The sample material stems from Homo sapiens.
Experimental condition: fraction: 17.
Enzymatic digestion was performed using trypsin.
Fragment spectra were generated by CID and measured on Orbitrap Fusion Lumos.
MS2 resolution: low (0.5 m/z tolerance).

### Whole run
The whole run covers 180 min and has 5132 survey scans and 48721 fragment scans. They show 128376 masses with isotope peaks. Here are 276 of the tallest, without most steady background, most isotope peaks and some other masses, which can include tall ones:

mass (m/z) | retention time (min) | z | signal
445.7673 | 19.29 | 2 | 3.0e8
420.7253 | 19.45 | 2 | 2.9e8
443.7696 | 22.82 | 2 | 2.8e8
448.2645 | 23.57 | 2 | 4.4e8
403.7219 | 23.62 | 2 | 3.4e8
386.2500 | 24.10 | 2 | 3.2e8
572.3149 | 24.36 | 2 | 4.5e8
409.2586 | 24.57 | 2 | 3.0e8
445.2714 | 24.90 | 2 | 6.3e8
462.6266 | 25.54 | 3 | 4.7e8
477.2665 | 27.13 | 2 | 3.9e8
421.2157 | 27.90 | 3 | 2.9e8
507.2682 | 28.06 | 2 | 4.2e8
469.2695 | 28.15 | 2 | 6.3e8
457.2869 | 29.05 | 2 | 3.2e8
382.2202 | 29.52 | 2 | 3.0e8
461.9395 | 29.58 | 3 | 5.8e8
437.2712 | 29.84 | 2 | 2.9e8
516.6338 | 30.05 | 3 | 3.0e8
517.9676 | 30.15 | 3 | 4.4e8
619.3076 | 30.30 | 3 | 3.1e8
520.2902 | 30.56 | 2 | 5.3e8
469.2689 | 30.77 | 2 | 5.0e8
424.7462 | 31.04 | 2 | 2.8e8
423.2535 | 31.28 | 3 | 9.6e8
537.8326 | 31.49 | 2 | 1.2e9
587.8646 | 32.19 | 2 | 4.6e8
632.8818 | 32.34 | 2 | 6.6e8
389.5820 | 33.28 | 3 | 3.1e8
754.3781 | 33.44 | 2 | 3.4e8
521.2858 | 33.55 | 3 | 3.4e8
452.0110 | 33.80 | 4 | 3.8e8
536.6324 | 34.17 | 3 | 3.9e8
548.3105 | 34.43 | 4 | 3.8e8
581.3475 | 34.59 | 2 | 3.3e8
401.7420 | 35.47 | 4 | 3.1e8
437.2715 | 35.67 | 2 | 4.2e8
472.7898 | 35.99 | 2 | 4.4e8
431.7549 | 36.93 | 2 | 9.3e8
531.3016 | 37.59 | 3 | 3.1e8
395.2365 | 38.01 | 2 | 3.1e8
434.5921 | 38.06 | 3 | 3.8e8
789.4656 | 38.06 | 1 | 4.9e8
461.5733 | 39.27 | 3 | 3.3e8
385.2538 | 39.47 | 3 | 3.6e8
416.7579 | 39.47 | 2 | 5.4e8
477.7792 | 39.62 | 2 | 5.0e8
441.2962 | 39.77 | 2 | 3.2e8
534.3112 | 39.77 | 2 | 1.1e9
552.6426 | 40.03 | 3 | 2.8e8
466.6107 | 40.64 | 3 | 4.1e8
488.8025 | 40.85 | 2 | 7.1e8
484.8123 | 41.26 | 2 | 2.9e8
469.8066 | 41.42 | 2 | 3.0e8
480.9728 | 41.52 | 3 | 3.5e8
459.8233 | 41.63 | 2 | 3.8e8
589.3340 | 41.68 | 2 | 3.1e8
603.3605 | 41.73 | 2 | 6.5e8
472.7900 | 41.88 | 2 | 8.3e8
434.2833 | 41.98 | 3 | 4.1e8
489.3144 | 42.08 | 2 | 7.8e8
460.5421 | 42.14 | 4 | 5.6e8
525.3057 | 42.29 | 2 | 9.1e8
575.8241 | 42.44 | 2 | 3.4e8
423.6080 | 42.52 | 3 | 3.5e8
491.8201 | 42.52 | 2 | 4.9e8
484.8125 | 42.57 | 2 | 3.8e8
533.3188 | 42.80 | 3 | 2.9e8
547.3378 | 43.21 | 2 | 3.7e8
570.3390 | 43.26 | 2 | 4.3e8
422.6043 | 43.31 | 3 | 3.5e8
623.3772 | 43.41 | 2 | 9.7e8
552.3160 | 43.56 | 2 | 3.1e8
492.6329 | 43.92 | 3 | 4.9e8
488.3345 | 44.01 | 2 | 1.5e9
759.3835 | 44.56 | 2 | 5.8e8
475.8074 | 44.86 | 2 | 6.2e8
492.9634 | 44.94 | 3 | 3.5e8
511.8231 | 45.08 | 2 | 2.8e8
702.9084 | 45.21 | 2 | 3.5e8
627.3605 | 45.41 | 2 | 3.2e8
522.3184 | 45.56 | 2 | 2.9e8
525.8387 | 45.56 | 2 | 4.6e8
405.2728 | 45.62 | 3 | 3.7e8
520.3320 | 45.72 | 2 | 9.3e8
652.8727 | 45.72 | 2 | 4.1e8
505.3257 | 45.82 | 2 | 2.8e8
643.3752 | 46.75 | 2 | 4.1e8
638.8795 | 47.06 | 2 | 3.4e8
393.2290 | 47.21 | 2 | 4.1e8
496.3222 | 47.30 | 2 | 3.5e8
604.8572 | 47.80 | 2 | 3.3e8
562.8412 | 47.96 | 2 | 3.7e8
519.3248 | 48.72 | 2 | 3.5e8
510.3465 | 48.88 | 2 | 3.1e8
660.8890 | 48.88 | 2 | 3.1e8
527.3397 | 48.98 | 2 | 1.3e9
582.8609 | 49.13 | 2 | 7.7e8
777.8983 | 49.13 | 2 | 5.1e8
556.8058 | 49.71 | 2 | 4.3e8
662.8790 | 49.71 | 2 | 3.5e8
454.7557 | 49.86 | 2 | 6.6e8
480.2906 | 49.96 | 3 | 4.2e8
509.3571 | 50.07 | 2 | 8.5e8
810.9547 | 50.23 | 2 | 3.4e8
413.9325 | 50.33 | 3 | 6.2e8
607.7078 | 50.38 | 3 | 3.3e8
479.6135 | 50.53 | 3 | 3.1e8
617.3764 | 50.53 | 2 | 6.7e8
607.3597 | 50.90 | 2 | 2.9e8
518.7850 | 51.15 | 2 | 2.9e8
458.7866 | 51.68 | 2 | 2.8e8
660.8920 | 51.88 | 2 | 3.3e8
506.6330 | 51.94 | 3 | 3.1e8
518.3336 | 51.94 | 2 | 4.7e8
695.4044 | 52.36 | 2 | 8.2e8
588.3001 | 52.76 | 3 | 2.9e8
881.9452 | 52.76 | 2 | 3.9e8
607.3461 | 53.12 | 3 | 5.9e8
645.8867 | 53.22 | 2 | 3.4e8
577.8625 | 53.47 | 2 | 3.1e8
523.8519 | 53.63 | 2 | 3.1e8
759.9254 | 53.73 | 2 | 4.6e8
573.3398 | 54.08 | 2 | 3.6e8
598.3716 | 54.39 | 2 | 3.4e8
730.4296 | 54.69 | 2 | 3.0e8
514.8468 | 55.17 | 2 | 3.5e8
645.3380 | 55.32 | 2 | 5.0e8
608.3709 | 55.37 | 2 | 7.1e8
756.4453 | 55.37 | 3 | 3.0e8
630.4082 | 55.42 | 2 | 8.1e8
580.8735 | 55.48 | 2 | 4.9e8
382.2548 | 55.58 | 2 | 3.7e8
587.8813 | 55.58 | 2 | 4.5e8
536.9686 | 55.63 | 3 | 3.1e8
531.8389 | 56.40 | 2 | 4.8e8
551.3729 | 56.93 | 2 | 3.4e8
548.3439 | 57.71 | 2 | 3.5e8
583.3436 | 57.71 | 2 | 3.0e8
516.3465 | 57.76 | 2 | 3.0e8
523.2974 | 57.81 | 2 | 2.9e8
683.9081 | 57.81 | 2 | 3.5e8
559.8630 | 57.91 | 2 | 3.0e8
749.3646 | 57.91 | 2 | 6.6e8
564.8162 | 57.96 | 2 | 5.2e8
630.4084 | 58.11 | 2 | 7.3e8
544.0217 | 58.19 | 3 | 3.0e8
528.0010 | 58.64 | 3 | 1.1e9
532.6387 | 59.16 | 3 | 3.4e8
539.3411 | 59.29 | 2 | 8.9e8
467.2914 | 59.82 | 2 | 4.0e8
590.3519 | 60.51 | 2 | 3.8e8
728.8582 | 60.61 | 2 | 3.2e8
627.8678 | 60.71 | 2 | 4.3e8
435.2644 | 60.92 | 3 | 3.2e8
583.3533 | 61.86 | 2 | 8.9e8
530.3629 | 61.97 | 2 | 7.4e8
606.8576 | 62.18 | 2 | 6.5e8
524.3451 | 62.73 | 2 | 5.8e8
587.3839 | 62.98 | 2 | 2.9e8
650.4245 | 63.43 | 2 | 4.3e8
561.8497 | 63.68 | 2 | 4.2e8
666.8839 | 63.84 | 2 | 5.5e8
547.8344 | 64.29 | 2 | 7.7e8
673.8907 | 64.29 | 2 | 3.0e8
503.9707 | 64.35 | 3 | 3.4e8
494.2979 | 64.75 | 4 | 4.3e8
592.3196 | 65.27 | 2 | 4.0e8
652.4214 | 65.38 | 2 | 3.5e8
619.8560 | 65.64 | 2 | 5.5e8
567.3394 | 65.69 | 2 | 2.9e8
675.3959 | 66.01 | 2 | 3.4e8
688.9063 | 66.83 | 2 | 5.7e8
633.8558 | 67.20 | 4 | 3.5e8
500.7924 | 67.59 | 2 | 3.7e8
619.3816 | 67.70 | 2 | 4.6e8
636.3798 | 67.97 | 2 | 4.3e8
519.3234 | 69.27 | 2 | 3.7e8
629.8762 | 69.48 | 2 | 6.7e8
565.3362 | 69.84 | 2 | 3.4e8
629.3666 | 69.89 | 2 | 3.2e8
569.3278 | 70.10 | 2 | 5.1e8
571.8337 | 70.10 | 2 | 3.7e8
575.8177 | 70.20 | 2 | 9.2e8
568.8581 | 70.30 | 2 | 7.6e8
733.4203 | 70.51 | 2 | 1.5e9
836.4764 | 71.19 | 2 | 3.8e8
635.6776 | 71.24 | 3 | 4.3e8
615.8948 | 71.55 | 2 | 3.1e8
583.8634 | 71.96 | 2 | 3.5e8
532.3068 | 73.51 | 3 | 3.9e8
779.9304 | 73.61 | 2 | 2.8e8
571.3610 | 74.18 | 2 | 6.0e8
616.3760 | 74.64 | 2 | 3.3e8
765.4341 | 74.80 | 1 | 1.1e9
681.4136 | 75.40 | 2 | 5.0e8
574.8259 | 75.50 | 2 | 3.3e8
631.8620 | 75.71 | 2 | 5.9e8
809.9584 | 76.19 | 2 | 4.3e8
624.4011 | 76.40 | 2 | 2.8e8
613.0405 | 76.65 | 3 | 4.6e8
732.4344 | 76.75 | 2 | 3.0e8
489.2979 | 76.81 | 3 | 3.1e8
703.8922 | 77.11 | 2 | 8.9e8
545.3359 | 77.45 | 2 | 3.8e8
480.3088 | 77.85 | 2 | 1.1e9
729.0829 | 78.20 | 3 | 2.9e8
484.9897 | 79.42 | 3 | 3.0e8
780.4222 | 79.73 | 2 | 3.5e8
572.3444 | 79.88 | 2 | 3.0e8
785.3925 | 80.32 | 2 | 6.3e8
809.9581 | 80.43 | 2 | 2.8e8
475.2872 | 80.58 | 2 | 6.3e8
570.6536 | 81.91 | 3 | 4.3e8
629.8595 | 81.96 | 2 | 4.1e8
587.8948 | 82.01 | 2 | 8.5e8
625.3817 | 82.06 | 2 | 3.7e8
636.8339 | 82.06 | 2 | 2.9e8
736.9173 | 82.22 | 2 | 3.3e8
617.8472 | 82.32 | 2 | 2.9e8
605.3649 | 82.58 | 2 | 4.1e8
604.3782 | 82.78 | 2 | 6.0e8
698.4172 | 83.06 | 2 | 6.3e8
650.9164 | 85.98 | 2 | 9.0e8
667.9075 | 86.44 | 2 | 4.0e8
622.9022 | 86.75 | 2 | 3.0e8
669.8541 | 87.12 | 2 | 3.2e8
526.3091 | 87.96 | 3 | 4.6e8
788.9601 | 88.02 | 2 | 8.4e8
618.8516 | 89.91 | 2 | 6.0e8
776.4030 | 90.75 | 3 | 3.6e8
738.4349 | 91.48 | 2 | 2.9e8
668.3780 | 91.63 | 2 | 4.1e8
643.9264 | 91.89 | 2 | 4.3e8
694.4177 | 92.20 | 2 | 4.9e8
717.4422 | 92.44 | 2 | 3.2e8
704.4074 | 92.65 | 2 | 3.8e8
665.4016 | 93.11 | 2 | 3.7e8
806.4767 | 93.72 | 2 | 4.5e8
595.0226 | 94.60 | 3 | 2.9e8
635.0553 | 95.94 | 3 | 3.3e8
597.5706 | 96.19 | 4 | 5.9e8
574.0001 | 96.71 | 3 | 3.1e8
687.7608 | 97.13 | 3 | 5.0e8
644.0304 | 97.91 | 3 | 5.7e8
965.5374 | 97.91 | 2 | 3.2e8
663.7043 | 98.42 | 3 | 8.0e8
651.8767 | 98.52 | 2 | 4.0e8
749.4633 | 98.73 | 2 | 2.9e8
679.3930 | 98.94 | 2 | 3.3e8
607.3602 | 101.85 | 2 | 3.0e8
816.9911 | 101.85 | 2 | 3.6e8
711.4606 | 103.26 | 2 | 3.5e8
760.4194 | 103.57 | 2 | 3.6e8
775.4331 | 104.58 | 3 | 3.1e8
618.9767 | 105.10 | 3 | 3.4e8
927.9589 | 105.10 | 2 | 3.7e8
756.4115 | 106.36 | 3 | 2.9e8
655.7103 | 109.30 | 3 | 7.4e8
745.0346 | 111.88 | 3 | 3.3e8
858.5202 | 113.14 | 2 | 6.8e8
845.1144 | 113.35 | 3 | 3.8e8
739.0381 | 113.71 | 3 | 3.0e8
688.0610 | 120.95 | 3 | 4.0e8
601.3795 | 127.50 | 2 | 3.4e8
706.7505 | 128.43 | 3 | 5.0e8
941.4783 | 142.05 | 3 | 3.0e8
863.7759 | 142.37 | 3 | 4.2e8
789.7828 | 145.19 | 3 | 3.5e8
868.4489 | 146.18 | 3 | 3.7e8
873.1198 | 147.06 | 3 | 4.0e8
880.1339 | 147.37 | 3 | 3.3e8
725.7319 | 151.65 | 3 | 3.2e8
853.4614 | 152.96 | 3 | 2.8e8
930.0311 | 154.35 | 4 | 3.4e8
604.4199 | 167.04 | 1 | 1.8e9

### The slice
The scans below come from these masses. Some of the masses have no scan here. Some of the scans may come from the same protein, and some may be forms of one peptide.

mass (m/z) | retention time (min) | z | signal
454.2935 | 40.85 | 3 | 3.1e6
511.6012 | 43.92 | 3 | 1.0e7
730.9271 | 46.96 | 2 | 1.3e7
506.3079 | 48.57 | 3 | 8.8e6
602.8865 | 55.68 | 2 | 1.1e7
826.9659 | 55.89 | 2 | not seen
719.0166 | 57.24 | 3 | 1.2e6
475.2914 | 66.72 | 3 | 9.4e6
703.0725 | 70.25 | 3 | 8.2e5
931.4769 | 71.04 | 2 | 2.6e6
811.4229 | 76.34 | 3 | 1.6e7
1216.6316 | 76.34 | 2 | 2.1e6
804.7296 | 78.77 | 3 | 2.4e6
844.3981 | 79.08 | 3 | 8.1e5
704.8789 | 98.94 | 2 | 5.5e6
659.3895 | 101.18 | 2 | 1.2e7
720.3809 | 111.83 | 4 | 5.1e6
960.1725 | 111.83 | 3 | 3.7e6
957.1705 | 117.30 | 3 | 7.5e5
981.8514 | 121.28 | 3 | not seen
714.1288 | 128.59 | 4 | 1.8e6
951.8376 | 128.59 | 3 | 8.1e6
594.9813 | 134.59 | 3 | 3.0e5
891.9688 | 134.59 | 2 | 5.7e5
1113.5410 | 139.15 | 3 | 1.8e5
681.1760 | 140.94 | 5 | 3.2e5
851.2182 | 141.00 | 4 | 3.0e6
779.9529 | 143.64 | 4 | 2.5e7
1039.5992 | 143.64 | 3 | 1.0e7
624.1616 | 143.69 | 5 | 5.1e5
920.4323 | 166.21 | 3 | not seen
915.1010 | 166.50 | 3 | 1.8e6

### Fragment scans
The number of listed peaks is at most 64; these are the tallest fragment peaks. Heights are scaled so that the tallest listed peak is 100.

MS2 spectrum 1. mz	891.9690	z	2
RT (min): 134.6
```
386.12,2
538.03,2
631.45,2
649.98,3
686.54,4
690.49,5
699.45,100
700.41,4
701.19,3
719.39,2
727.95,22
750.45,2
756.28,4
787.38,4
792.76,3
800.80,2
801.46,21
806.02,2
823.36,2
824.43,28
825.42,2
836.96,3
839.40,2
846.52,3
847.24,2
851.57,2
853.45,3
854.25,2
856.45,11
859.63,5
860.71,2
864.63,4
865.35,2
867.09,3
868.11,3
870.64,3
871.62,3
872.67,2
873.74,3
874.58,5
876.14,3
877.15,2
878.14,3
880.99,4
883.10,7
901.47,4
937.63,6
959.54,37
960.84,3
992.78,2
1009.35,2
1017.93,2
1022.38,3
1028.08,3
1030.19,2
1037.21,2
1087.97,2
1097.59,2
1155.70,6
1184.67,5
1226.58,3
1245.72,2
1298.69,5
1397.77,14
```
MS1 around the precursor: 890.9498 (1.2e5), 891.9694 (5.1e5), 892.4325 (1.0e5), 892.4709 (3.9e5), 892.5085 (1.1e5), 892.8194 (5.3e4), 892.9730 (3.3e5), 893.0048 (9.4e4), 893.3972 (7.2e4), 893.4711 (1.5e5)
Fragment annotation: 386.12 y3, 686.54 b4, 824.43 y7, 825.42 y7 iso1, 846.52 b5, 937.63 y8, 959.54 b6, 1097.59 y9, 1184.67 b8, 1226.58 y10, 1298.69 b9, 1397.77 b10
Ranked matches:
1) (+229.16)-ITLEC(+57.02)LPQNVGFY (0.99)
Source protein: Glucosamine 6-phosphate N-acetyltransferase (GNPNAT1, Q96EK6)

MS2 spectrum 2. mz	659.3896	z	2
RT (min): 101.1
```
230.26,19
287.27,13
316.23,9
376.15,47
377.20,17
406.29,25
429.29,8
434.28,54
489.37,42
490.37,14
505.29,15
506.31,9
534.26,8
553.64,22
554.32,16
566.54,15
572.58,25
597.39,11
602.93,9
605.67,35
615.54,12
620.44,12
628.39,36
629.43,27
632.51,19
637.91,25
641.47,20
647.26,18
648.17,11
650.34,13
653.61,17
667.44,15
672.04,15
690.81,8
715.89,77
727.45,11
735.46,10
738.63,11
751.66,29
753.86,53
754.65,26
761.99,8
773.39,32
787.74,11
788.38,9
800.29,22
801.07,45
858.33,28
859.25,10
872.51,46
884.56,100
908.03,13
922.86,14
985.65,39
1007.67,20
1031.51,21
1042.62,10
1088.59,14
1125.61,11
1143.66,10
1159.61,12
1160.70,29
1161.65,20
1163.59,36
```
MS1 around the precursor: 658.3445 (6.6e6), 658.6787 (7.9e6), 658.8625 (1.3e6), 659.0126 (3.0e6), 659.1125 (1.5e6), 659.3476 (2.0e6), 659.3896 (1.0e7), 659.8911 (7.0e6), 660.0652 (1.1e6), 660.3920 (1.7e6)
Fragment annotation: 287.27 b1, 406.29 a2, 429.29 y4-NH3, 434.28 b2, 650.34 parent-H2O²⁺, 773.39 b5, 872.51 b6, 884.56 y8, 985.65 b7, 1031.51 y9, 1042.62 b8, 1125.61 b9-H2O, 1143.66 b9
Ranked matches:
1) (+229.16)-GFPELVLGTR (0.99)
Source protein: Isoform 2 of 1-phosphatidylinositol 4,5-bisphosphate phosphodiesterase eta-2 (PLCH2, O75038-2) (or a close relative)

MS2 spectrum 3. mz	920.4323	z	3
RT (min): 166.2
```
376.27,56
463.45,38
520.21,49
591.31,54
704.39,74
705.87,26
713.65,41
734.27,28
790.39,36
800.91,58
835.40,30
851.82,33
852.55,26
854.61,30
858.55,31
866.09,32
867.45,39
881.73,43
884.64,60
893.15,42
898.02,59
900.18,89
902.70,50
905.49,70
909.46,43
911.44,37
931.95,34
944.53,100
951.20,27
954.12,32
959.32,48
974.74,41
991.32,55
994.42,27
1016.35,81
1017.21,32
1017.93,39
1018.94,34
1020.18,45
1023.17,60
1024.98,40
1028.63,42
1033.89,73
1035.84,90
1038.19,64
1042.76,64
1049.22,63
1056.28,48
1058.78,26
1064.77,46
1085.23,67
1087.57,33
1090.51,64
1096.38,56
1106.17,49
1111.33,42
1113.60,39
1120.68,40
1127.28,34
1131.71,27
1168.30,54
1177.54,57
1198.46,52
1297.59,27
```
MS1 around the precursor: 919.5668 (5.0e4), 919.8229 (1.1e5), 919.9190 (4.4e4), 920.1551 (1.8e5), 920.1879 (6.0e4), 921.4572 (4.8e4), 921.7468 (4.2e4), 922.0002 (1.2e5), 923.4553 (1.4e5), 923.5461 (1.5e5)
Fragment annotation: 376.27 y1, 463.45 y2, 520.21 y3, 591.31 y4, 704.39 y5, 852.55 y15²⁺, 909.46 y16²⁺, 974.74 y17²⁺, 1028.63 b19²⁺, 1056.28 b9, 1085.23 b20²⁺, 1111.33 y20²⁺, 1120.68 y9 or b21²⁺, 1127.28 b10, 1198.46 b11
Ranked matches:
1) (+42.01)-M(+15.99)M(+15.99)SDASDMLAAALEQMDGIIAGSK(+229.16) (0.40)
2) (+42.01)-MM(+15.99)SDASDM(+15.99)LAAALEQMDGIIAGSK(+229.16) (0.25)
3) (+42.01)-M(+15.99)MSDASDM(+15.99)LAAALEQMDGIIAGSK(+229.16) (0.25)
Same sequence; the site is what is uncertain.
Source protein: Liprin-beta-1 (PPFIBP1, Q86W92)

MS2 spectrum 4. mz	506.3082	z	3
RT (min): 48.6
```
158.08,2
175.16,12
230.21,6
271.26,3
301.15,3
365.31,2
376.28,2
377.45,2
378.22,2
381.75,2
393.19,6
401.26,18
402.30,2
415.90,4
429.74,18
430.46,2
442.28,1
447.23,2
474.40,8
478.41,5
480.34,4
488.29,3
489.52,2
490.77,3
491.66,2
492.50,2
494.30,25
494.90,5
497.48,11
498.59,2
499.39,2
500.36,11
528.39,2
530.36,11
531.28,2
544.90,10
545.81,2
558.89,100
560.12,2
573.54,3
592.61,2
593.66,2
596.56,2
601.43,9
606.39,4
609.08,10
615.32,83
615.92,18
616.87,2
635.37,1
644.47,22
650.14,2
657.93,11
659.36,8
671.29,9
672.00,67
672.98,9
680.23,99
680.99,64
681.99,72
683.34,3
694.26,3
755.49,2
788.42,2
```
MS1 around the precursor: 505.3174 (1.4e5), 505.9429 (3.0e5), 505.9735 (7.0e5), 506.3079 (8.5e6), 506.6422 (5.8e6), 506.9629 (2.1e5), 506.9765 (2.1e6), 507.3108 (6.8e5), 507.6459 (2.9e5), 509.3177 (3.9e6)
Fragment annotation: 158.08 y1-NH3, 175.16 y1, 271.26 y2-NH3, 301.15 b1, 365.31 b3²⁺, 401.26 y3, 402.30 y3 iso1, 429.74 b4²⁺, 494.30 b5²⁺, 500.36 parent-H2O³⁺, 530.36 y4, 531.28 y4 iso1, 558.89 b6²⁺, 573.54 y7²⁺, 609.08 y8²⁺, 615.32 b7²⁺, 659.36 y5, 672.00 b8²⁺, 788.42 y6
Ranked matches:
1) (+229.16)-AAK(+229.16)EEELLR (0.99)
Source protein: Differentially expressed in FDCP 6 homolog (DEF6, Q9H4E7)

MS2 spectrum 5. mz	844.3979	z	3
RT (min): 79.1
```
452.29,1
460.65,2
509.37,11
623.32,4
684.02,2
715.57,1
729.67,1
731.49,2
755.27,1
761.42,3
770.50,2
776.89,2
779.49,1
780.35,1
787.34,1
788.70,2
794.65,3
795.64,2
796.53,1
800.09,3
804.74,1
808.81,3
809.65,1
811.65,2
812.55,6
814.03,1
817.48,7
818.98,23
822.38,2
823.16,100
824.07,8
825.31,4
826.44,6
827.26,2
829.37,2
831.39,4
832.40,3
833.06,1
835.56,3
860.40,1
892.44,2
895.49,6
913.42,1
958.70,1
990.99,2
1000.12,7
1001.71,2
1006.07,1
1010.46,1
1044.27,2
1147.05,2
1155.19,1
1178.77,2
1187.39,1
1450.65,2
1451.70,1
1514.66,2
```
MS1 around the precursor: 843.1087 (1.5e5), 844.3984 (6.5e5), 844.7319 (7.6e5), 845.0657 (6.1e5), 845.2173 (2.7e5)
Fragment annotation: 509.37 b8²⁺, 623.32 b10²⁺, 761.42 b12²⁺, 817.48 a6, 818.98 b13²⁺, 895.49 y7, 1000.12 b16²⁺, 1514.66 y12
Ranked matches:
1) (+229.16)-SGFARPGDVEFEDFSQPM(+15.99)NR (0.90)
Source protein: Cdc42-interacting protein 4 (TRIP10, Q15642)

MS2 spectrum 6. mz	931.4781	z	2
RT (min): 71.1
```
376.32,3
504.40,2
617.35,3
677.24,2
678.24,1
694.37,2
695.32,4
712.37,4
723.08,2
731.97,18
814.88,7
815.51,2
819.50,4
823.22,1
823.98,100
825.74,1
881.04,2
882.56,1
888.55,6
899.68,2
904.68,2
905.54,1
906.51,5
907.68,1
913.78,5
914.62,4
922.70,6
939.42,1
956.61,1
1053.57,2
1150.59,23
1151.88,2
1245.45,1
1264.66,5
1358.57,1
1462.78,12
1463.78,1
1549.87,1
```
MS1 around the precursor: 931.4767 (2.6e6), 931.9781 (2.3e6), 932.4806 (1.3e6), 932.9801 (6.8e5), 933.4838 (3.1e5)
Fragment annotation: 376.32 y1, 504.40 y2, 617.35 y3, 694.37 b7-H2O, 695.32 b7-NH3, 712.37 b7, 731.97 y11²⁺, 814.88 y13-H2O²⁺, 819.50 y5, 823.98 y13²⁺, 888.55 y6-H2O, 906.51 y6, 907.68 y6 iso1, 922.70 parent-H2O²⁺, 939.42 b9-NH3, 1150.59 y8, 1264.66 y9, 1462.78 y11, 1463.78 y11 iso1
Ranked matches:
1) TNPSPTNPFSSDLQK(+229.16) (0.99)
Source protein: Protein numb homolog (NUMB, P49757)

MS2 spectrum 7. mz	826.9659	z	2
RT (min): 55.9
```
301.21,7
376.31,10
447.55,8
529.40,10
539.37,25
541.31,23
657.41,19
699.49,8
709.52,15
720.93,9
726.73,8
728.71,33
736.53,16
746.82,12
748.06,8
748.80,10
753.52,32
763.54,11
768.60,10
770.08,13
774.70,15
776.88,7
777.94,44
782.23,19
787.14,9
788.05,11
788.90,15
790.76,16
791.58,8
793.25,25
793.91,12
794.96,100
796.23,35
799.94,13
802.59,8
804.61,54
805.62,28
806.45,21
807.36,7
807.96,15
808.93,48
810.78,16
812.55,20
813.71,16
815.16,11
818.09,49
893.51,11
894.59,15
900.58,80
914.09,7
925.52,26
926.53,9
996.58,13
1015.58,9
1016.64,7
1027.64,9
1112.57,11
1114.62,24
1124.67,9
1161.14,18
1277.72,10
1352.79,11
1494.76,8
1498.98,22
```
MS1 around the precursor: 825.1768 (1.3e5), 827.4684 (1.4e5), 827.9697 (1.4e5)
Fragment annotation: 301.21 b1, 376.31 y1, 529.40 b3, 539.37 y2, 657.41 b4, 709.52 y4, 818.09 parent-H2O²⁺, 925.52 y6, 996.58 y7, 1015.58 b8, 1016.64 b8 iso1, 1114.62 b9, 1124.67 y8, 1277.72 b10, 1352.79 y10
Ranked matches:
1) (+229.16)-AVEQASEAVYK(+229.16) (0.99)
Source protein: FAD synthase (FLAD1, Q8NFF5)

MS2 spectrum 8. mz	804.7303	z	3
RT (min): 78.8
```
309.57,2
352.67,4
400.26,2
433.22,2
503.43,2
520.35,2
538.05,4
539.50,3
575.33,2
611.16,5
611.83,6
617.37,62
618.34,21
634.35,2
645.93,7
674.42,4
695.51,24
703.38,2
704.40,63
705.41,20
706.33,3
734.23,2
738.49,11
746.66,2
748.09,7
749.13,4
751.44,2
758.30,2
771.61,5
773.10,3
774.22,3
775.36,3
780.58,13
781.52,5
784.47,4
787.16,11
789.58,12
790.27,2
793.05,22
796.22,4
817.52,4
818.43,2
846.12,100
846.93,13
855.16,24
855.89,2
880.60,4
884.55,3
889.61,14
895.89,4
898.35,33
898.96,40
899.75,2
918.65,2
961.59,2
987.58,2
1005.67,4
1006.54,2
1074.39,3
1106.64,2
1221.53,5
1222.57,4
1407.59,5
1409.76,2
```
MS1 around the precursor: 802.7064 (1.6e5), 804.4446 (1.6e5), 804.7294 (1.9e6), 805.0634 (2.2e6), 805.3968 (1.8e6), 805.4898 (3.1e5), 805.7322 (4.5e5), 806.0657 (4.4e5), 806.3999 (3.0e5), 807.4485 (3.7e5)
Fragment annotation: 352.67 y5²⁺, 433.22 y2, 520.35 y3, 617.37 y4, 618.34 y4 iso1, 634.35 b3, 645.93 b9-H2O²⁺, 695.51 b10-H2O²⁺, 704.40 y5, 705.41 y5 iso1, 789.58 b12-H2O²⁺, 817.52 y6, 818.43 y6 iso1, 846.12 b13-H2O²⁺, 855.16 b13²⁺, 889.61 b14-H2O²⁺, 898.35 b14²⁺, 918.65 y7, 987.58 y8-H2O, 1005.67 y8, 1006.54 y8 iso1, 1074.39 b7, 1221.53 b8, 1222.57 b8 iso1, 1407.59 b10
Ranked matches:
1) (+229.16)-DC(+57.02)EDPNNFSVSTLSPSGK(+229.16) (0.99)
Source protein: Isoform 2 of 1-phosphatidylinositol 4,5-bisphosphate phosphodiesterase eta-2 (PLCH2, O75038-2) (or a close relative)

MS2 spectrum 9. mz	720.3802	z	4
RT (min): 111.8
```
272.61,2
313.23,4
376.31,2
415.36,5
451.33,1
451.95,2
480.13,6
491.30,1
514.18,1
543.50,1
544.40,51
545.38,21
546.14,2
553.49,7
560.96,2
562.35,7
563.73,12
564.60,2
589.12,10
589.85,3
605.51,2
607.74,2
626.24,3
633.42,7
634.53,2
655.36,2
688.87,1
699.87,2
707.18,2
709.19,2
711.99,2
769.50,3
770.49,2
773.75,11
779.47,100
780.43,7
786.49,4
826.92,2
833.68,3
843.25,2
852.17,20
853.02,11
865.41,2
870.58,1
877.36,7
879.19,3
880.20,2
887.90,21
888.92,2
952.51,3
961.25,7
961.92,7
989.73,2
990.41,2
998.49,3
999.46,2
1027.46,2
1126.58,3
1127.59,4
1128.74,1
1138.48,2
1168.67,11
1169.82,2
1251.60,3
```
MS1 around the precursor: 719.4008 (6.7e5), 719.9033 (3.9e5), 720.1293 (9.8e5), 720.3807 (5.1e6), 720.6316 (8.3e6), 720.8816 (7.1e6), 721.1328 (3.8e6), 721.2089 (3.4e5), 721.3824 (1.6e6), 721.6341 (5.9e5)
Fragment annotation: 544.40 y3, 545.38 y3 iso1, 553.49 y6²⁺, 563.73 b8²⁺, 589.12 y7²⁺, 786.49 b12²⁺, 833.68 y11²⁺, 852.17 b13²⁺, 887.90 b14²⁺, 989.73 b16²⁺, 1027.46 b7, 1126.58 b8
Ranked matches:
1) (+229.16)-DFAGPYFVSEDNMAFGK(+229.16)PAK(+229.16) (0.99)
Source protein: Transmembrane protein 222 (TMEM222, Q9H0R3)

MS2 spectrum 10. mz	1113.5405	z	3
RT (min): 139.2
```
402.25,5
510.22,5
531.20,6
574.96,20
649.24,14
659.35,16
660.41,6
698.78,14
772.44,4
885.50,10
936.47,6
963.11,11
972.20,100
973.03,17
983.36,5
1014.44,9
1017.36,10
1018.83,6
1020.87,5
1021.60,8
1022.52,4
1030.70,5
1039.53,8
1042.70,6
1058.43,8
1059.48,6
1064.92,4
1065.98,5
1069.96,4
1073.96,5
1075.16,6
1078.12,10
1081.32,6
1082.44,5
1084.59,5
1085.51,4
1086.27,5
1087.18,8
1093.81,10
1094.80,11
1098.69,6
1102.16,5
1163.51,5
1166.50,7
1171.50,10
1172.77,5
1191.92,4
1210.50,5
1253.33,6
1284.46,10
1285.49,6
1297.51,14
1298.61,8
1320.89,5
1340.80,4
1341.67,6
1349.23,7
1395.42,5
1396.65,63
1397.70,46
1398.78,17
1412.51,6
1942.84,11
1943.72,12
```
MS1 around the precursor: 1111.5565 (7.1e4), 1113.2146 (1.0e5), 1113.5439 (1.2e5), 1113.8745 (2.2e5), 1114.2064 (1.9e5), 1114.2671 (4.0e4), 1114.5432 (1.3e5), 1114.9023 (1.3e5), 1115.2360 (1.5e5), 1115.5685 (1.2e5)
Fragment annotation: 402.25 y3, 531.20 y4, 649.24 b9²⁺, 659.35 y5, 660.41 y5 iso1, 698.78 b10²⁺, 772.44 y6, 885.50 y7, 936.47 b6, 963.11 y17-H2O²⁺, 972.20 y17²⁺, 1014.44 y8, 1021.60 y18²⁺, 1078.12 y19-H2O²⁺, 1087.18 y19²⁺, 1163.51 b19²⁺, 1166.50 b8, 1284.46 b21²⁺, 1297.51 b9, 1298.61 b9 iso1, 1340.80 b22²⁺, 1396.65 b10 or y24²⁺, 1942.84 y17, 1943.72 y17 iso1
Ranked matches:
1) (+229.16)-VMSEM(+15.99)LTEMVPGQEDSSDLELLQELNR (0.50)
2) (+229.16)-VM(+15.99)SEMLTEMVPGQEDSSDLELLQELNR (0.40)
Same sequence; the site is what is uncertain.
Source protein: TOM1-like protein 2 (TOM1L2, Q6ZVM7)

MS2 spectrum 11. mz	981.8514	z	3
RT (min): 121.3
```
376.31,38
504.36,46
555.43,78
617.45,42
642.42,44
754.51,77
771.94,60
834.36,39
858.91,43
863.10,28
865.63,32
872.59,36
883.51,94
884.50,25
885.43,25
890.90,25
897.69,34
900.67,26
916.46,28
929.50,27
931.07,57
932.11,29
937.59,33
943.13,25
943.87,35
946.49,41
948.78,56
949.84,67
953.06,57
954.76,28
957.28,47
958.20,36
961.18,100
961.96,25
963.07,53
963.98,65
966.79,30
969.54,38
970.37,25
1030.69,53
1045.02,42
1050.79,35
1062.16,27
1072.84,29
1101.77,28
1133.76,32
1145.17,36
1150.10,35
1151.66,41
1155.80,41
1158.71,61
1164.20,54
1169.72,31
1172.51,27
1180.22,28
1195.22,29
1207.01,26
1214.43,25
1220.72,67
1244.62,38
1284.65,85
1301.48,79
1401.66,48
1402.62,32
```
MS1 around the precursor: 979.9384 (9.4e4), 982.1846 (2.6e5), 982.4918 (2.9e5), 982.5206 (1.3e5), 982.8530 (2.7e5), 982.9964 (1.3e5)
Fragment annotation: 376.31 y1, 504.36 y2, 555.43 b3, 617.45 y3, 642.42 b4, 754.51 y4, 771.94 y10²⁺, 883.51 y5, 884.50 y5 iso1, 916.46 b6, 1151.66 y16²⁺, 1158.71 b8, 1164.20 b17²⁺, 1195.22 y17²⁺, 1220.72 b18²⁺, 1244.62 y18²⁺, 1284.65 b19²⁺, 1301.48 y19²⁺, 1401.66 b10, 1402.62 b10 iso1
Ranked matches:
1) (+229.16)-ILVSC(+57.02)NNQQDLQEW(+3.99)VEHLQK(+229.16) (0.85)
Source protein: Rho guanine nucleotide exchange factor 7 (ARHGEF7, Q14155)

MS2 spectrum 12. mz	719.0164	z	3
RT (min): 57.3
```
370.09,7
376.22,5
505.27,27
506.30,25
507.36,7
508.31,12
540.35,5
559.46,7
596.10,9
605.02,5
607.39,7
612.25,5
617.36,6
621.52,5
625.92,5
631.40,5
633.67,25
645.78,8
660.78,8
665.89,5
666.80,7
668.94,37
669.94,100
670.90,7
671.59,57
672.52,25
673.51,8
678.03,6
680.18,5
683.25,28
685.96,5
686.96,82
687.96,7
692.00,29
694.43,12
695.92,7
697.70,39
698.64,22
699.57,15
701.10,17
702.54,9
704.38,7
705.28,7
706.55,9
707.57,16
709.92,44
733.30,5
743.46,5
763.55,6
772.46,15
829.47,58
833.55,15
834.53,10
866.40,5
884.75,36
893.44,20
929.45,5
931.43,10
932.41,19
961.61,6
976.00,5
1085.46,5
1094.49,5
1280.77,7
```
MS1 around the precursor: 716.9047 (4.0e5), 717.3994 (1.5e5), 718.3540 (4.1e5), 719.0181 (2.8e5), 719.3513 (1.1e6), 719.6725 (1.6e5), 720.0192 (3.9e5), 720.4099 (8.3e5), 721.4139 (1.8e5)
Fragment annotation: no ion series assigned
Ranked matches: unassigned

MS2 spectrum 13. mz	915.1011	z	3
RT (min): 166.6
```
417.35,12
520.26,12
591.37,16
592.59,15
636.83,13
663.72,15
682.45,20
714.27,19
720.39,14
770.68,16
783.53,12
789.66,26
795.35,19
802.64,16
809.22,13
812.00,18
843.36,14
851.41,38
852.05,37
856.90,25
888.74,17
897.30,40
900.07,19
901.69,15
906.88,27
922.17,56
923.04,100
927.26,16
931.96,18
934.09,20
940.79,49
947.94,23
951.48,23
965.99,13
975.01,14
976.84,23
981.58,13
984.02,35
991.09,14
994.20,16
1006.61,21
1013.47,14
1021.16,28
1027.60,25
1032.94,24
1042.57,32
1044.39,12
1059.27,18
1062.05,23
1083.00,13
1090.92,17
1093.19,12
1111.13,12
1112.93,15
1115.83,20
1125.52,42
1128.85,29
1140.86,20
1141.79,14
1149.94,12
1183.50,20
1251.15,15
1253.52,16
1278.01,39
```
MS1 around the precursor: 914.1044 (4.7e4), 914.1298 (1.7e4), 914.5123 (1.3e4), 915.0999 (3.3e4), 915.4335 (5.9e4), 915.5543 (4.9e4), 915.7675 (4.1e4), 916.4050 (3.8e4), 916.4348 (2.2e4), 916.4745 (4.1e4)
Fragment annotation: 520.26 y3, 591.37 y4, 927.26 b8, 975.01 y17²⁺, 1111.13 y20²⁺, 1253.52 b12, 1278.01 y23²⁺
Ranked matches:
1) (+42.01)-M(+15.99)MSDASDMLAAALEQMDGIIAGSK(+229.16) (0.35)
2) (+42.01)-MM(+15.99)SDASDMLAAALEQMDGIIAGSK(+229.16) (0.25)
3) (+42.01)-MMSDASDM(+15.99)LAAALEQMDGIIAGSK(+229.16) (0.25)
Same sequence; the site is what is uncertain.
Source protein: Liprin-beta-1 (PPFIBP1, Q86W92)

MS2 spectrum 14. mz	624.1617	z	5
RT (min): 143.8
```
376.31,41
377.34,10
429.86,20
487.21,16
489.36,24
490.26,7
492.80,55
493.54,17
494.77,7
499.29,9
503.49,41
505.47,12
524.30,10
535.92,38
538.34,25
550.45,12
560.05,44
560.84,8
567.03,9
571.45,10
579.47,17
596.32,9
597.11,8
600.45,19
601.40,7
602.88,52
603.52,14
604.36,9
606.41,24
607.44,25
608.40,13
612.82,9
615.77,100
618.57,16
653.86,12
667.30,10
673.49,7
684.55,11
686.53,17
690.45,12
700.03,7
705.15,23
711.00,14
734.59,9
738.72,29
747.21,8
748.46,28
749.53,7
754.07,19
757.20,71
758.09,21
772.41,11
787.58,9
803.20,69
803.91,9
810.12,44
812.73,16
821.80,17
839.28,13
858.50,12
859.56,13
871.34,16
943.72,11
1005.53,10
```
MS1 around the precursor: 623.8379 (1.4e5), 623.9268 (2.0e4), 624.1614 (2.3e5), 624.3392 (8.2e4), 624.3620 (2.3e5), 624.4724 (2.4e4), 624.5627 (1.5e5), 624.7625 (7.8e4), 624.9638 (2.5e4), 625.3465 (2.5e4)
Fragment annotation: 376.31 y1, 377.34 y1 iso1, 489.36 y2, 490.26 y2 iso1, 690.45 y4, 757.20 y12²⁺, 803.20 y5, 858.50 b6, 943.72 b13²⁺, 1005.53 b7
Ranked matches:
1) (+229.16)-ISELDAFLK(+229.16)EPALNEANLSNLK(+229.16) (0.99)
Source protein: Proteasome activator complex subunit 1 (PSME1, Q06323)

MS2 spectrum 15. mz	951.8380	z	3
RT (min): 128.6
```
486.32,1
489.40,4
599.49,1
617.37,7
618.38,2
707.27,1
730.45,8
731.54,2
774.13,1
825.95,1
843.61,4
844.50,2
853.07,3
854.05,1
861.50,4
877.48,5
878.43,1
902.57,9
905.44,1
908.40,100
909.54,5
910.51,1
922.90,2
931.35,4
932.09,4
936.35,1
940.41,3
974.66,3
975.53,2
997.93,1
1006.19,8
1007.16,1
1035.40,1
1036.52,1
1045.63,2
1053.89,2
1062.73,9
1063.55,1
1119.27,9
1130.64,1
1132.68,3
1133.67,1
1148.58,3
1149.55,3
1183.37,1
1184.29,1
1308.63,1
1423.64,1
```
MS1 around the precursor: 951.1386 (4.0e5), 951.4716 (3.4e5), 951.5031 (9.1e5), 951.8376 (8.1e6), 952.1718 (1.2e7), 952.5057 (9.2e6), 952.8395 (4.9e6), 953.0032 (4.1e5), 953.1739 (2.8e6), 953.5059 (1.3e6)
Fragment annotation: 489.40 y2, 617.37 y3, 618.38 y3 iso1, 730.45 y4, 731.54 y4 iso1, 843.61 y5, 861.50 b16²⁺, 877.48 b6, 878.43 b6 iso1, 908.40 b23³⁺, 940.41 b18²⁺, 974.66 y6, 975.53 y6 iso1, 1006.19 b19²⁺, 1062.73 b20²⁺, 1119.27 b21²⁺, 1132.68 y8, 1133.67 y8 iso1, 1148.58 b9, 1149.55 b9 iso1
Ranked matches:
1) (+229.16)-QGEYGLASIC(+57.02)NGGGGASAMLIQK(+229.16)L (0.99)
Source protein: Acetyl-CoA acetyltransferase, mitochondrial (ACAT1, P24752)

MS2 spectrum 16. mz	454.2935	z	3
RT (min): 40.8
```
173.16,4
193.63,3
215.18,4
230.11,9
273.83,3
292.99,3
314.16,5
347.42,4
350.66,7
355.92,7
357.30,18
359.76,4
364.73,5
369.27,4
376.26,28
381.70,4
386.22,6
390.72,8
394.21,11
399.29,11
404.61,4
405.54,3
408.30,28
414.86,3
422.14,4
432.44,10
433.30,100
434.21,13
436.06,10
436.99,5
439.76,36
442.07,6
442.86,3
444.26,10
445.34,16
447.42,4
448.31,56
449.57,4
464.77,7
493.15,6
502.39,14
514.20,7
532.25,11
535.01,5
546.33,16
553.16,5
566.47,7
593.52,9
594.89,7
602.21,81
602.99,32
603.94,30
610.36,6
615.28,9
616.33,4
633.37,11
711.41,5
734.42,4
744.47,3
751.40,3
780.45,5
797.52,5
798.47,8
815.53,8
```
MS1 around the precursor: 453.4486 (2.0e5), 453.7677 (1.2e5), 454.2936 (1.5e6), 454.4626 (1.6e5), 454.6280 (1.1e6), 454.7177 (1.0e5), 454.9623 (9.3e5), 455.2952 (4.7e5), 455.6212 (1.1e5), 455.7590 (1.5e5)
Fragment annotation: 314.16 b4²⁺, 364.73 b5²⁺, 376.26 y1, 386.22 b1, 399.29 b6-H2O²⁺, 408.30 b6²⁺, 433.30 y2, 434.21 y2 iso1, 448.31 parent-H2O³⁺, 464.77 b7²⁺, 546.33 y3, 633.37 y4, 734.42 y5, 815.53 b6
Ranked matches:
1) (+229.16)-RALGTSIGK(+229.16) (0.99)
Source protein: Crooked neck-like protein 1 (CRNKL1, Q9BZJ0)

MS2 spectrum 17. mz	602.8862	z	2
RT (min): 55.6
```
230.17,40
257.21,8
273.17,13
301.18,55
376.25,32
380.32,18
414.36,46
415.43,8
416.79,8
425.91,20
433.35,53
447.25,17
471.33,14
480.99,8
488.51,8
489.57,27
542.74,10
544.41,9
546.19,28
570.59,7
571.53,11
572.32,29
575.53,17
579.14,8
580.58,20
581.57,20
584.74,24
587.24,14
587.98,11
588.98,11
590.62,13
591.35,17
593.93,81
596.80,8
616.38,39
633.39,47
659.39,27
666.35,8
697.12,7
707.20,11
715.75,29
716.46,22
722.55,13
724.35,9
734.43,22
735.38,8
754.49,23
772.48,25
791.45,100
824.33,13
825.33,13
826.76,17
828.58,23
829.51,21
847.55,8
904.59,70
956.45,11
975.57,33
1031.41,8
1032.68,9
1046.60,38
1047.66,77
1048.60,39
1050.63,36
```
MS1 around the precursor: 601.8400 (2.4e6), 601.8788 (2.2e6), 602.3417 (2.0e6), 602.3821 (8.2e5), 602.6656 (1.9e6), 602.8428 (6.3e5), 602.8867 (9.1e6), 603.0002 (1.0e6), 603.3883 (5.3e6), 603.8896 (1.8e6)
Against scan 16, this peptide measures about 156.10 Da lighter. Recurring here: scan 16's y1, y2, y4 and y5. Shifted by that mass: that scan's b6 to 659.39 (b5 here).
Fragment annotation: 273.17 a1, 301.18 b1, 376.25 y1, 414.36 b2, 415.43 b2 iso1, 433.35 y2, 471.33 b3, 572.32 b4, 593.93 parent-H2O²⁺, 616.38 y4-NH3, 633.39 y4, 659.39 b5, 716.46 y5-H2O, 734.43 y5, 735.38 y5 iso1, 754.49 b6-H2O, 772.48 b6, 791.45 y6, 904.59 y7
Ranked matches:
1) (+229.16)-ALGTSIGK(+229.16) (0.99)
Source protein: Crooked neck-like protein 1 (CRNKL1, Q9BZJ0)

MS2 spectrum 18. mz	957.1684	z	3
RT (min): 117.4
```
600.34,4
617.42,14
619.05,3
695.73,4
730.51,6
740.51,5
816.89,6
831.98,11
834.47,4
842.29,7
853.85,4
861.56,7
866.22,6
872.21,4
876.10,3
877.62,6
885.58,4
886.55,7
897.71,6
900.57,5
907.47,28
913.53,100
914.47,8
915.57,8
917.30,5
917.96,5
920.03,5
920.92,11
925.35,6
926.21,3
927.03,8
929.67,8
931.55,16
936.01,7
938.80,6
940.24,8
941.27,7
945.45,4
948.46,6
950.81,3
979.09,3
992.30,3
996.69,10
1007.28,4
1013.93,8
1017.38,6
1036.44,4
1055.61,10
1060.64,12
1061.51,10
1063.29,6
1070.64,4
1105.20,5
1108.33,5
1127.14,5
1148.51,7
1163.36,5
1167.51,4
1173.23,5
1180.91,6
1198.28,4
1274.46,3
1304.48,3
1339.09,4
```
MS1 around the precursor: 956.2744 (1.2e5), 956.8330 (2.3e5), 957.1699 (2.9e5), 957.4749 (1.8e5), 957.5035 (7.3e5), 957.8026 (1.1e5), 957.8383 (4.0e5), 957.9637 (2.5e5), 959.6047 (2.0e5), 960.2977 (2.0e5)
Against scan 15, this peptide measures about 15.99 Da heavier. The peaks in common include scan 15's b18²⁺, y3 and y4. Moved by the same mass, divided by the ion's charge: scan 15's b23³⁺ to 913.53.
Fragment annotation: 617.42 y3, 730.51 y4, 913.53 b23³⁺, 917.96 y16²⁺, 931.55 b18-H2O²⁺ or b7-NH3, 940.24 b18²⁺, 948.46 b7, 996.69 y18²⁺, 1017.38 b8-H2O
Ranked matches:
1) (+229.16)-QGEYGLASIC(+57.02)NGGGGASAM(+15.99)LIQK(+229.16)L (0.90)
Source protein: Acetyl-CoA acetyltransferase, mitochondrial (ACAT1, P24752)

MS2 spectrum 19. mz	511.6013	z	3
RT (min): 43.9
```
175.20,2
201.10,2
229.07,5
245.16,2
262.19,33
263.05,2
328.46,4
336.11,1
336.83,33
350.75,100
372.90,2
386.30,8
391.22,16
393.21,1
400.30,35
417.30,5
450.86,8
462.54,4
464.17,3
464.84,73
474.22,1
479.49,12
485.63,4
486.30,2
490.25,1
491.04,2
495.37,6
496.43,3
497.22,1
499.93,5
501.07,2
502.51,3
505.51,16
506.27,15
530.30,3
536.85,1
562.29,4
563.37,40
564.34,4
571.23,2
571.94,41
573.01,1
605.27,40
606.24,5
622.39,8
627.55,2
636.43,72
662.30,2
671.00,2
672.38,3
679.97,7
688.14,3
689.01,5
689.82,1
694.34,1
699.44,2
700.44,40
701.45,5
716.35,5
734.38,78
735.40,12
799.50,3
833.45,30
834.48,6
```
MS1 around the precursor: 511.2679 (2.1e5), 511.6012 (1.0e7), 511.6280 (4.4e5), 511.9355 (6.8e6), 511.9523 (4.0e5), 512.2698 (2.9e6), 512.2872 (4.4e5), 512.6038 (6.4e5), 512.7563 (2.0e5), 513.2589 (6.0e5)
Fragment annotation: 245.16 y2-NH3, 262.19 y2, 350.75 b4²⁺, 391.22 y3, 400.30 b5²⁺, 417.30 y7²⁺, 464.84 b6²⁺, 505.51 b7-H2O²⁺ or y9-H2O²⁺, 563.37 b3, 564.34 b3 iso1, 571.94 b8²⁺, 605.27 y5, 606.24 y5 iso1, 636.43 b9²⁺, 679.97 b10²⁺, 700.44 b4, 701.45 b4 iso1, 716.35 y6-H2O, 734.38 y6, 735.40 y6 iso1, 799.50 b5, 833.45 y7, 834.48 y7 iso1
Ranked matches:
1) (+229.16)-YLGHVEVDESR (0.99)
Source protein: Protein numb homolog (NUMB, P49757)

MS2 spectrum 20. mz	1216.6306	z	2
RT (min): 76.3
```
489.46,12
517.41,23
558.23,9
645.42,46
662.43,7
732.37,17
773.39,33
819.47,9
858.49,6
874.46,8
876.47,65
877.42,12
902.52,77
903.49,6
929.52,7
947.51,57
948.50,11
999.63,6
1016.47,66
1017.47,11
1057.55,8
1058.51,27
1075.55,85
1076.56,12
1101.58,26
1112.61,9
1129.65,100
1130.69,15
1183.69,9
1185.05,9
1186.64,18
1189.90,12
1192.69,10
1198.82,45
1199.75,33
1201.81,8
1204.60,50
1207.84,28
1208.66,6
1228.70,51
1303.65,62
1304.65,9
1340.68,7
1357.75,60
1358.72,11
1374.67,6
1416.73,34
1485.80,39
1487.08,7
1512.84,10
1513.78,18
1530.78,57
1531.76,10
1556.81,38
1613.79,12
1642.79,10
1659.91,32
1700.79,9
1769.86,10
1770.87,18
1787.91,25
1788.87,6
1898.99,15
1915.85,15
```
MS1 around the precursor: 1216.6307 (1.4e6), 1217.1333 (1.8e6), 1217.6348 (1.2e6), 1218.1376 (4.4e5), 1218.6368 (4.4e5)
Fragment annotation: 489.46 a3, 517.41 b3, 558.23 y5, 645.42 y6 or b4, 732.37 y7, 773.39 b5, 819.47 y8, 858.49 y9-H2O, 874.46 a6, 876.47 y9, 877.42 y9 iso1, 902.52 b6, 903.49 b6 iso1, 929.52 y10-H2O, 947.51 y10, 948.50 y10 iso1, 999.63 b7-NH3, 1016.47 b7, 1017.47 b7 iso1, 1057.55 y11-H2O, 1058.51 y11-NH3 or y20²⁺, 1075.55 y11, 1076.56 y11 iso1, 1101.58 a8, 1112.61 b8-NH3, 1129.65 b8, 1130.69 b8 iso1, 1186.64 y12-H2O, 1204.60 y12, 1207.84 parent-H2O²⁺, 1228.70 b9, 1303.65 y13, 1304.65 y13 iso1, 1340.68 b10-NH3, 1357.75 b10, 1358.72 b10 iso1, 1416.73 y14, 1485.80 b11, 1512.84 y15-H2O, 1513.78 y15-NH3, 1530.78 y15, 1531.76 y15 iso1, 1556.81 b12, 1613.79 b13, 1642.79 y16-NH3, 1659.91 y16, 1700.79 b14, 1769.86 b15-H2O or y17-H2O, 1770.87 b15-NH3 or y17-NH3, 1787.91 y17 or b15, 1898.99 y18-NH3, 1915.85 y18
Ranked matches:
1) (+229.16)-SSLQQENLVEQAGSSSLVNGR (0.99)
Source protein: MICAL-like protein 1 (MICALL1, Q8N3F8)

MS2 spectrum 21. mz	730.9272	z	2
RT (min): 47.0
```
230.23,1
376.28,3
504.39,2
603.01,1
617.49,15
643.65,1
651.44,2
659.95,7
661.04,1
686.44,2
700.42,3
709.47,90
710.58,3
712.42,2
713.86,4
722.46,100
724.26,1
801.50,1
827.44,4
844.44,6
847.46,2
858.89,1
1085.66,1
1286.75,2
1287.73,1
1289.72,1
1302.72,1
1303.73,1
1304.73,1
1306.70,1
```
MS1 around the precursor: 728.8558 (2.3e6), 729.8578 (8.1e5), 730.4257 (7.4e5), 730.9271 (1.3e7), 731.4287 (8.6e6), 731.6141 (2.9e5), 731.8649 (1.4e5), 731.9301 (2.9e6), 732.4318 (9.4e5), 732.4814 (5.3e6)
Fragment annotation: 376.28 y1, 504.39 y2, 617.49 y3, 827.44 b7-NH3, 844.44 b7, 1085.66 b9
Ranked matches:
1) (+229.16)-TQSSGPGLQK(+229.16) (0.30)
2) (+229.16)-EREAELGAK(+229.16) (0.15)
The evidence is split between these peptides.
Source protein: Centromere protein T (CENPT, Q96BT3), if the peptide is right

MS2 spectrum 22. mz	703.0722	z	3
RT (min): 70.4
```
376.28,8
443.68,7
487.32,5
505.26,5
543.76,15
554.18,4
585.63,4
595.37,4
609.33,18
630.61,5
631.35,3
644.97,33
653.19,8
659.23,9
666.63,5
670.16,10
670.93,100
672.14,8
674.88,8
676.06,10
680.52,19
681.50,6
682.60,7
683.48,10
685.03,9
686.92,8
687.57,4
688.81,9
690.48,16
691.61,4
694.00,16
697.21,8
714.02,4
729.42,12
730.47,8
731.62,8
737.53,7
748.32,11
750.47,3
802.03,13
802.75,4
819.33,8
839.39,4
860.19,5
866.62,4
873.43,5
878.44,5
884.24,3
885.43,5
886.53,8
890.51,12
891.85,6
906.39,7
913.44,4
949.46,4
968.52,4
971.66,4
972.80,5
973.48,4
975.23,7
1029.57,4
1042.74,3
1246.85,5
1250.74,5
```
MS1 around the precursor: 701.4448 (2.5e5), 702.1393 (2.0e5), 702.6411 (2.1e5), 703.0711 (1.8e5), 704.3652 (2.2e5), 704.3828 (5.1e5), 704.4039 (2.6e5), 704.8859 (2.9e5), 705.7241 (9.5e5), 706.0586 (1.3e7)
Fragment annotation: 376.28 y1, 505.26 y2, 543.76 b6²⁺, 609.33 b7²⁺, 644.97 b8²⁺, 676.06 y10²⁺, 680.52 b9²⁺, 697.21 parent-H2O³⁺, 737.53 b10²⁺, 748.32 y4, 802.03 b11²⁺, 819.33 y5, 866.62 b12²⁺, 873.43 y6-NH3, 886.53 b4, 890.51 y6, 973.48 b5
Ranked matches:
1) (+229.16)-K(+229.16)AVESLMAANEEK(+229.16) (0.99)
Source protein: Liprin-beta-1 (PPFIBP1, Q86W92)

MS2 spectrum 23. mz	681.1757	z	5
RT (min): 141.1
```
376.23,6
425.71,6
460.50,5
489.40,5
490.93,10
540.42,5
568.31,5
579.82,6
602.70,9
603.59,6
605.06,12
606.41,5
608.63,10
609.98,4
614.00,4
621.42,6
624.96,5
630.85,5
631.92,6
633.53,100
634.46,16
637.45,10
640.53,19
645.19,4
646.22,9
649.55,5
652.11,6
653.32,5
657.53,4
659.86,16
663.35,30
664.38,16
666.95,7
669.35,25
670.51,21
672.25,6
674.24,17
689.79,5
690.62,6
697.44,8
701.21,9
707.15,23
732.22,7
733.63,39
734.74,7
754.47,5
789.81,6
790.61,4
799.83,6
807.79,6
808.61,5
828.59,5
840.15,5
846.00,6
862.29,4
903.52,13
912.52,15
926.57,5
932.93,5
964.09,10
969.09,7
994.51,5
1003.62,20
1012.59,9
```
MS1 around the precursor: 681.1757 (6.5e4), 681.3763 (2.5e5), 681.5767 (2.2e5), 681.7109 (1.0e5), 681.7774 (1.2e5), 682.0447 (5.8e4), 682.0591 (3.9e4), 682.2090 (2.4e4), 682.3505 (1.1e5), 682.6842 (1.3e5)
Fragment annotation: 376.23 y1, 490.93 y6²⁺, 605.06 y8²⁺, 606.41 b3, 633.53 y9²⁺, 697.44 b8²⁺, 733.63 y11²⁺, 903.52 b6-H2O or b13-H2O²⁺, 912.52 b13²⁺, 969.09 b14²⁺, 1012.59 b15²⁺
Ranked matches:
1) (+229.16)-QTFDEADK(+229.16)NGDGSLSIGEVLQLLHK(+229.16) (0.99)
Source protein: Isoform 2 of 1-phosphatidylinositol 4,5-bisphosphate phosphodiesterase eta-2 (PLCH2, O75038-2) (or a close relative)

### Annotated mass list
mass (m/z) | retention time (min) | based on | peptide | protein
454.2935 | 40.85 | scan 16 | (+229.16)-RALGTSIGK(+229.16) | CRNKL1
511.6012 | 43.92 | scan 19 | (+229.16)-YLGHVEVDESR | NUMB
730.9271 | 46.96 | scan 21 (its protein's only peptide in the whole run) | (+229.16)-TQSSGPGLQK(+229.16) (only a guess) | CENPT, if the peptide is right (rests on one peptide)
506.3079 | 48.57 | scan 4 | (+229.16)-AAK(+229.16)EEELLR | DEF6
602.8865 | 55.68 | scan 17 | (+229.16)-ALGTSIGK(+229.16) | CRNKL1
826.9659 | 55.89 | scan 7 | (+229.16)-AVEQASEAVYK(+229.16) | FLAD1
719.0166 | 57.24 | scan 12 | unknown | -
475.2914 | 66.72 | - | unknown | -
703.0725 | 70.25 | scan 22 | (+229.16)-K(+229.16)AVESLMAANEEK(+229.16) | PPFIBP1
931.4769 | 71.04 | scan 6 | TNPSPTNPFSSDLQK(+229.16) | NUMB
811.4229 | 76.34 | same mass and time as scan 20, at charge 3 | (+229.16)-SSLQQENLVEQAGSSSLVNGR | MICALL1
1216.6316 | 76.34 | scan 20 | (+229.16)-SSLQQENLVEQAGSSSLVNGR | MICALL1
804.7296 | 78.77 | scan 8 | (+229.16)-DC(+57.02)EDPNNFSVSTLSPSGK(+229.16) | PLCH2 (or a close relative)
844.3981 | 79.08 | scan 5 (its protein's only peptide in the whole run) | (+229.16)-SGFARPGDVEFEDFSQPM(+15.99)NR | TRIP10 (rests on one peptide)
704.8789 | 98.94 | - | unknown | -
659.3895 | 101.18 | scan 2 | (+229.16)-GFPELVLGTR | PLCH2 (or a close relative)
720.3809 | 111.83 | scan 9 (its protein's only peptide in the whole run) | (+229.16)-DFAGPYFVSEDNMAFGK(+229.16)PAK(+229.16) | TMEM222 (rests on one peptide)
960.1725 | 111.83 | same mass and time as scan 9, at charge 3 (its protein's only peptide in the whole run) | (+229.16)-DFAGPYFVSEDNMAFGK(+229.16)PAK(+229.16) | TMEM222 (rests on one peptide)
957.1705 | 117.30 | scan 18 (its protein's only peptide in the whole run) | (+229.16)-QGEYGLASIC(+57.02)NGGGGASAM(+15.99)LIQK(+229.16)L | ACAT1 (rests on one peptide)
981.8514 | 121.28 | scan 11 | (+229.16)-ILVSC(+57.02)NNQQDLQEW(+3.99)VEHLQK(+229.16) | ARHGEF7
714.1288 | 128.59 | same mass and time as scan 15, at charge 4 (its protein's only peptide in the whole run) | (+229.16)-QGEYGLASIC(+57.02)NGGGGASAMLIQK(+229.16)L | ACAT1 (rests on one peptide)
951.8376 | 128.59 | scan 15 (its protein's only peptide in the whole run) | (+229.16)-QGEYGLASIC(+57.02)NGGGGASAMLIQK(+229.16)L | ACAT1 (rests on one peptide)
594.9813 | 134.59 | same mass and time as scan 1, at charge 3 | (+229.16)-ITLEC(+57.02)LPQNVGFY | GNPNAT1
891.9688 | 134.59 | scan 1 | (+229.16)-ITLEC(+57.02)LPQNVGFY | GNPNAT1
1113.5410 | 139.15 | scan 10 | (+229.16)-VMSEM(+15.99)LTEMVPGQEDSSDLELLQELNR (site uncertain) | TOM1L2
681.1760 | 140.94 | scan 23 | (+229.16)-QTFDEADK(+229.16)NGDGSLSIGEVLQLLHK(+229.16) | PLCH2 (or a close relative)
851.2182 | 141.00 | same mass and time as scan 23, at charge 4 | (+229.16)-QTFDEADK(+229.16)NGDGSLSIGEVLQLLHK(+229.16) | PLCH2 (or a close relative)
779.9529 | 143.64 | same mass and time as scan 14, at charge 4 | (+229.16)-ISELDAFLK(+229.16)EPALNEANLSNLK(+229.16) | PSME1
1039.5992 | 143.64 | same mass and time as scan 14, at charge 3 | (+229.16)-ISELDAFLK(+229.16)EPALNEANLSNLK(+229.16) | PSME1
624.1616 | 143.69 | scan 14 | (+229.16)-ISELDAFLK(+229.16)EPALNEANLSNLK(+229.16) | PSME1
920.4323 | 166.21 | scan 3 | (+42.01)-M(+15.99)M(+15.99)SDASDMLAAALEQMDGIIAGSK(+229.16) (site uncertain) | PPFIBP1
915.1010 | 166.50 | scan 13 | (+42.01)-M(+15.99)MSDASDMLAAALEQMDGIIAGSK(+229.16) (site uncertain) | PPFIBP1

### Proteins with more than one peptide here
- Scans 2, 8 and 23: 3 peptides of Isoform 2 of 1-phosphatidylinositol 4,5-bisphosphate phosphodiesterase eta-2 (PLCH2, O75038-2). These scans cover residues 149-173, 505-522 and 916-925 of its 1129 residues. Each could also come from a close relative.
- Scans 3, 13 and 22: 2 peptides of Liprin-beta-1 (PPFIBP1, Q86W92). These scans cover residues 1-24 and 310-322 of its 1011 residues.
- Scans 6 and 19: 2 peptides of Protein numb homolog (NUMB, P49757). These scans cover residues 43-53 and 631-645 of its 651 residues.
- Scans 16 and 17: 2 peptides of Crooked neck-like protein 1 (CRNKL1, Q9BZJ0). These scans cover residues 594-602 of its 848 residues.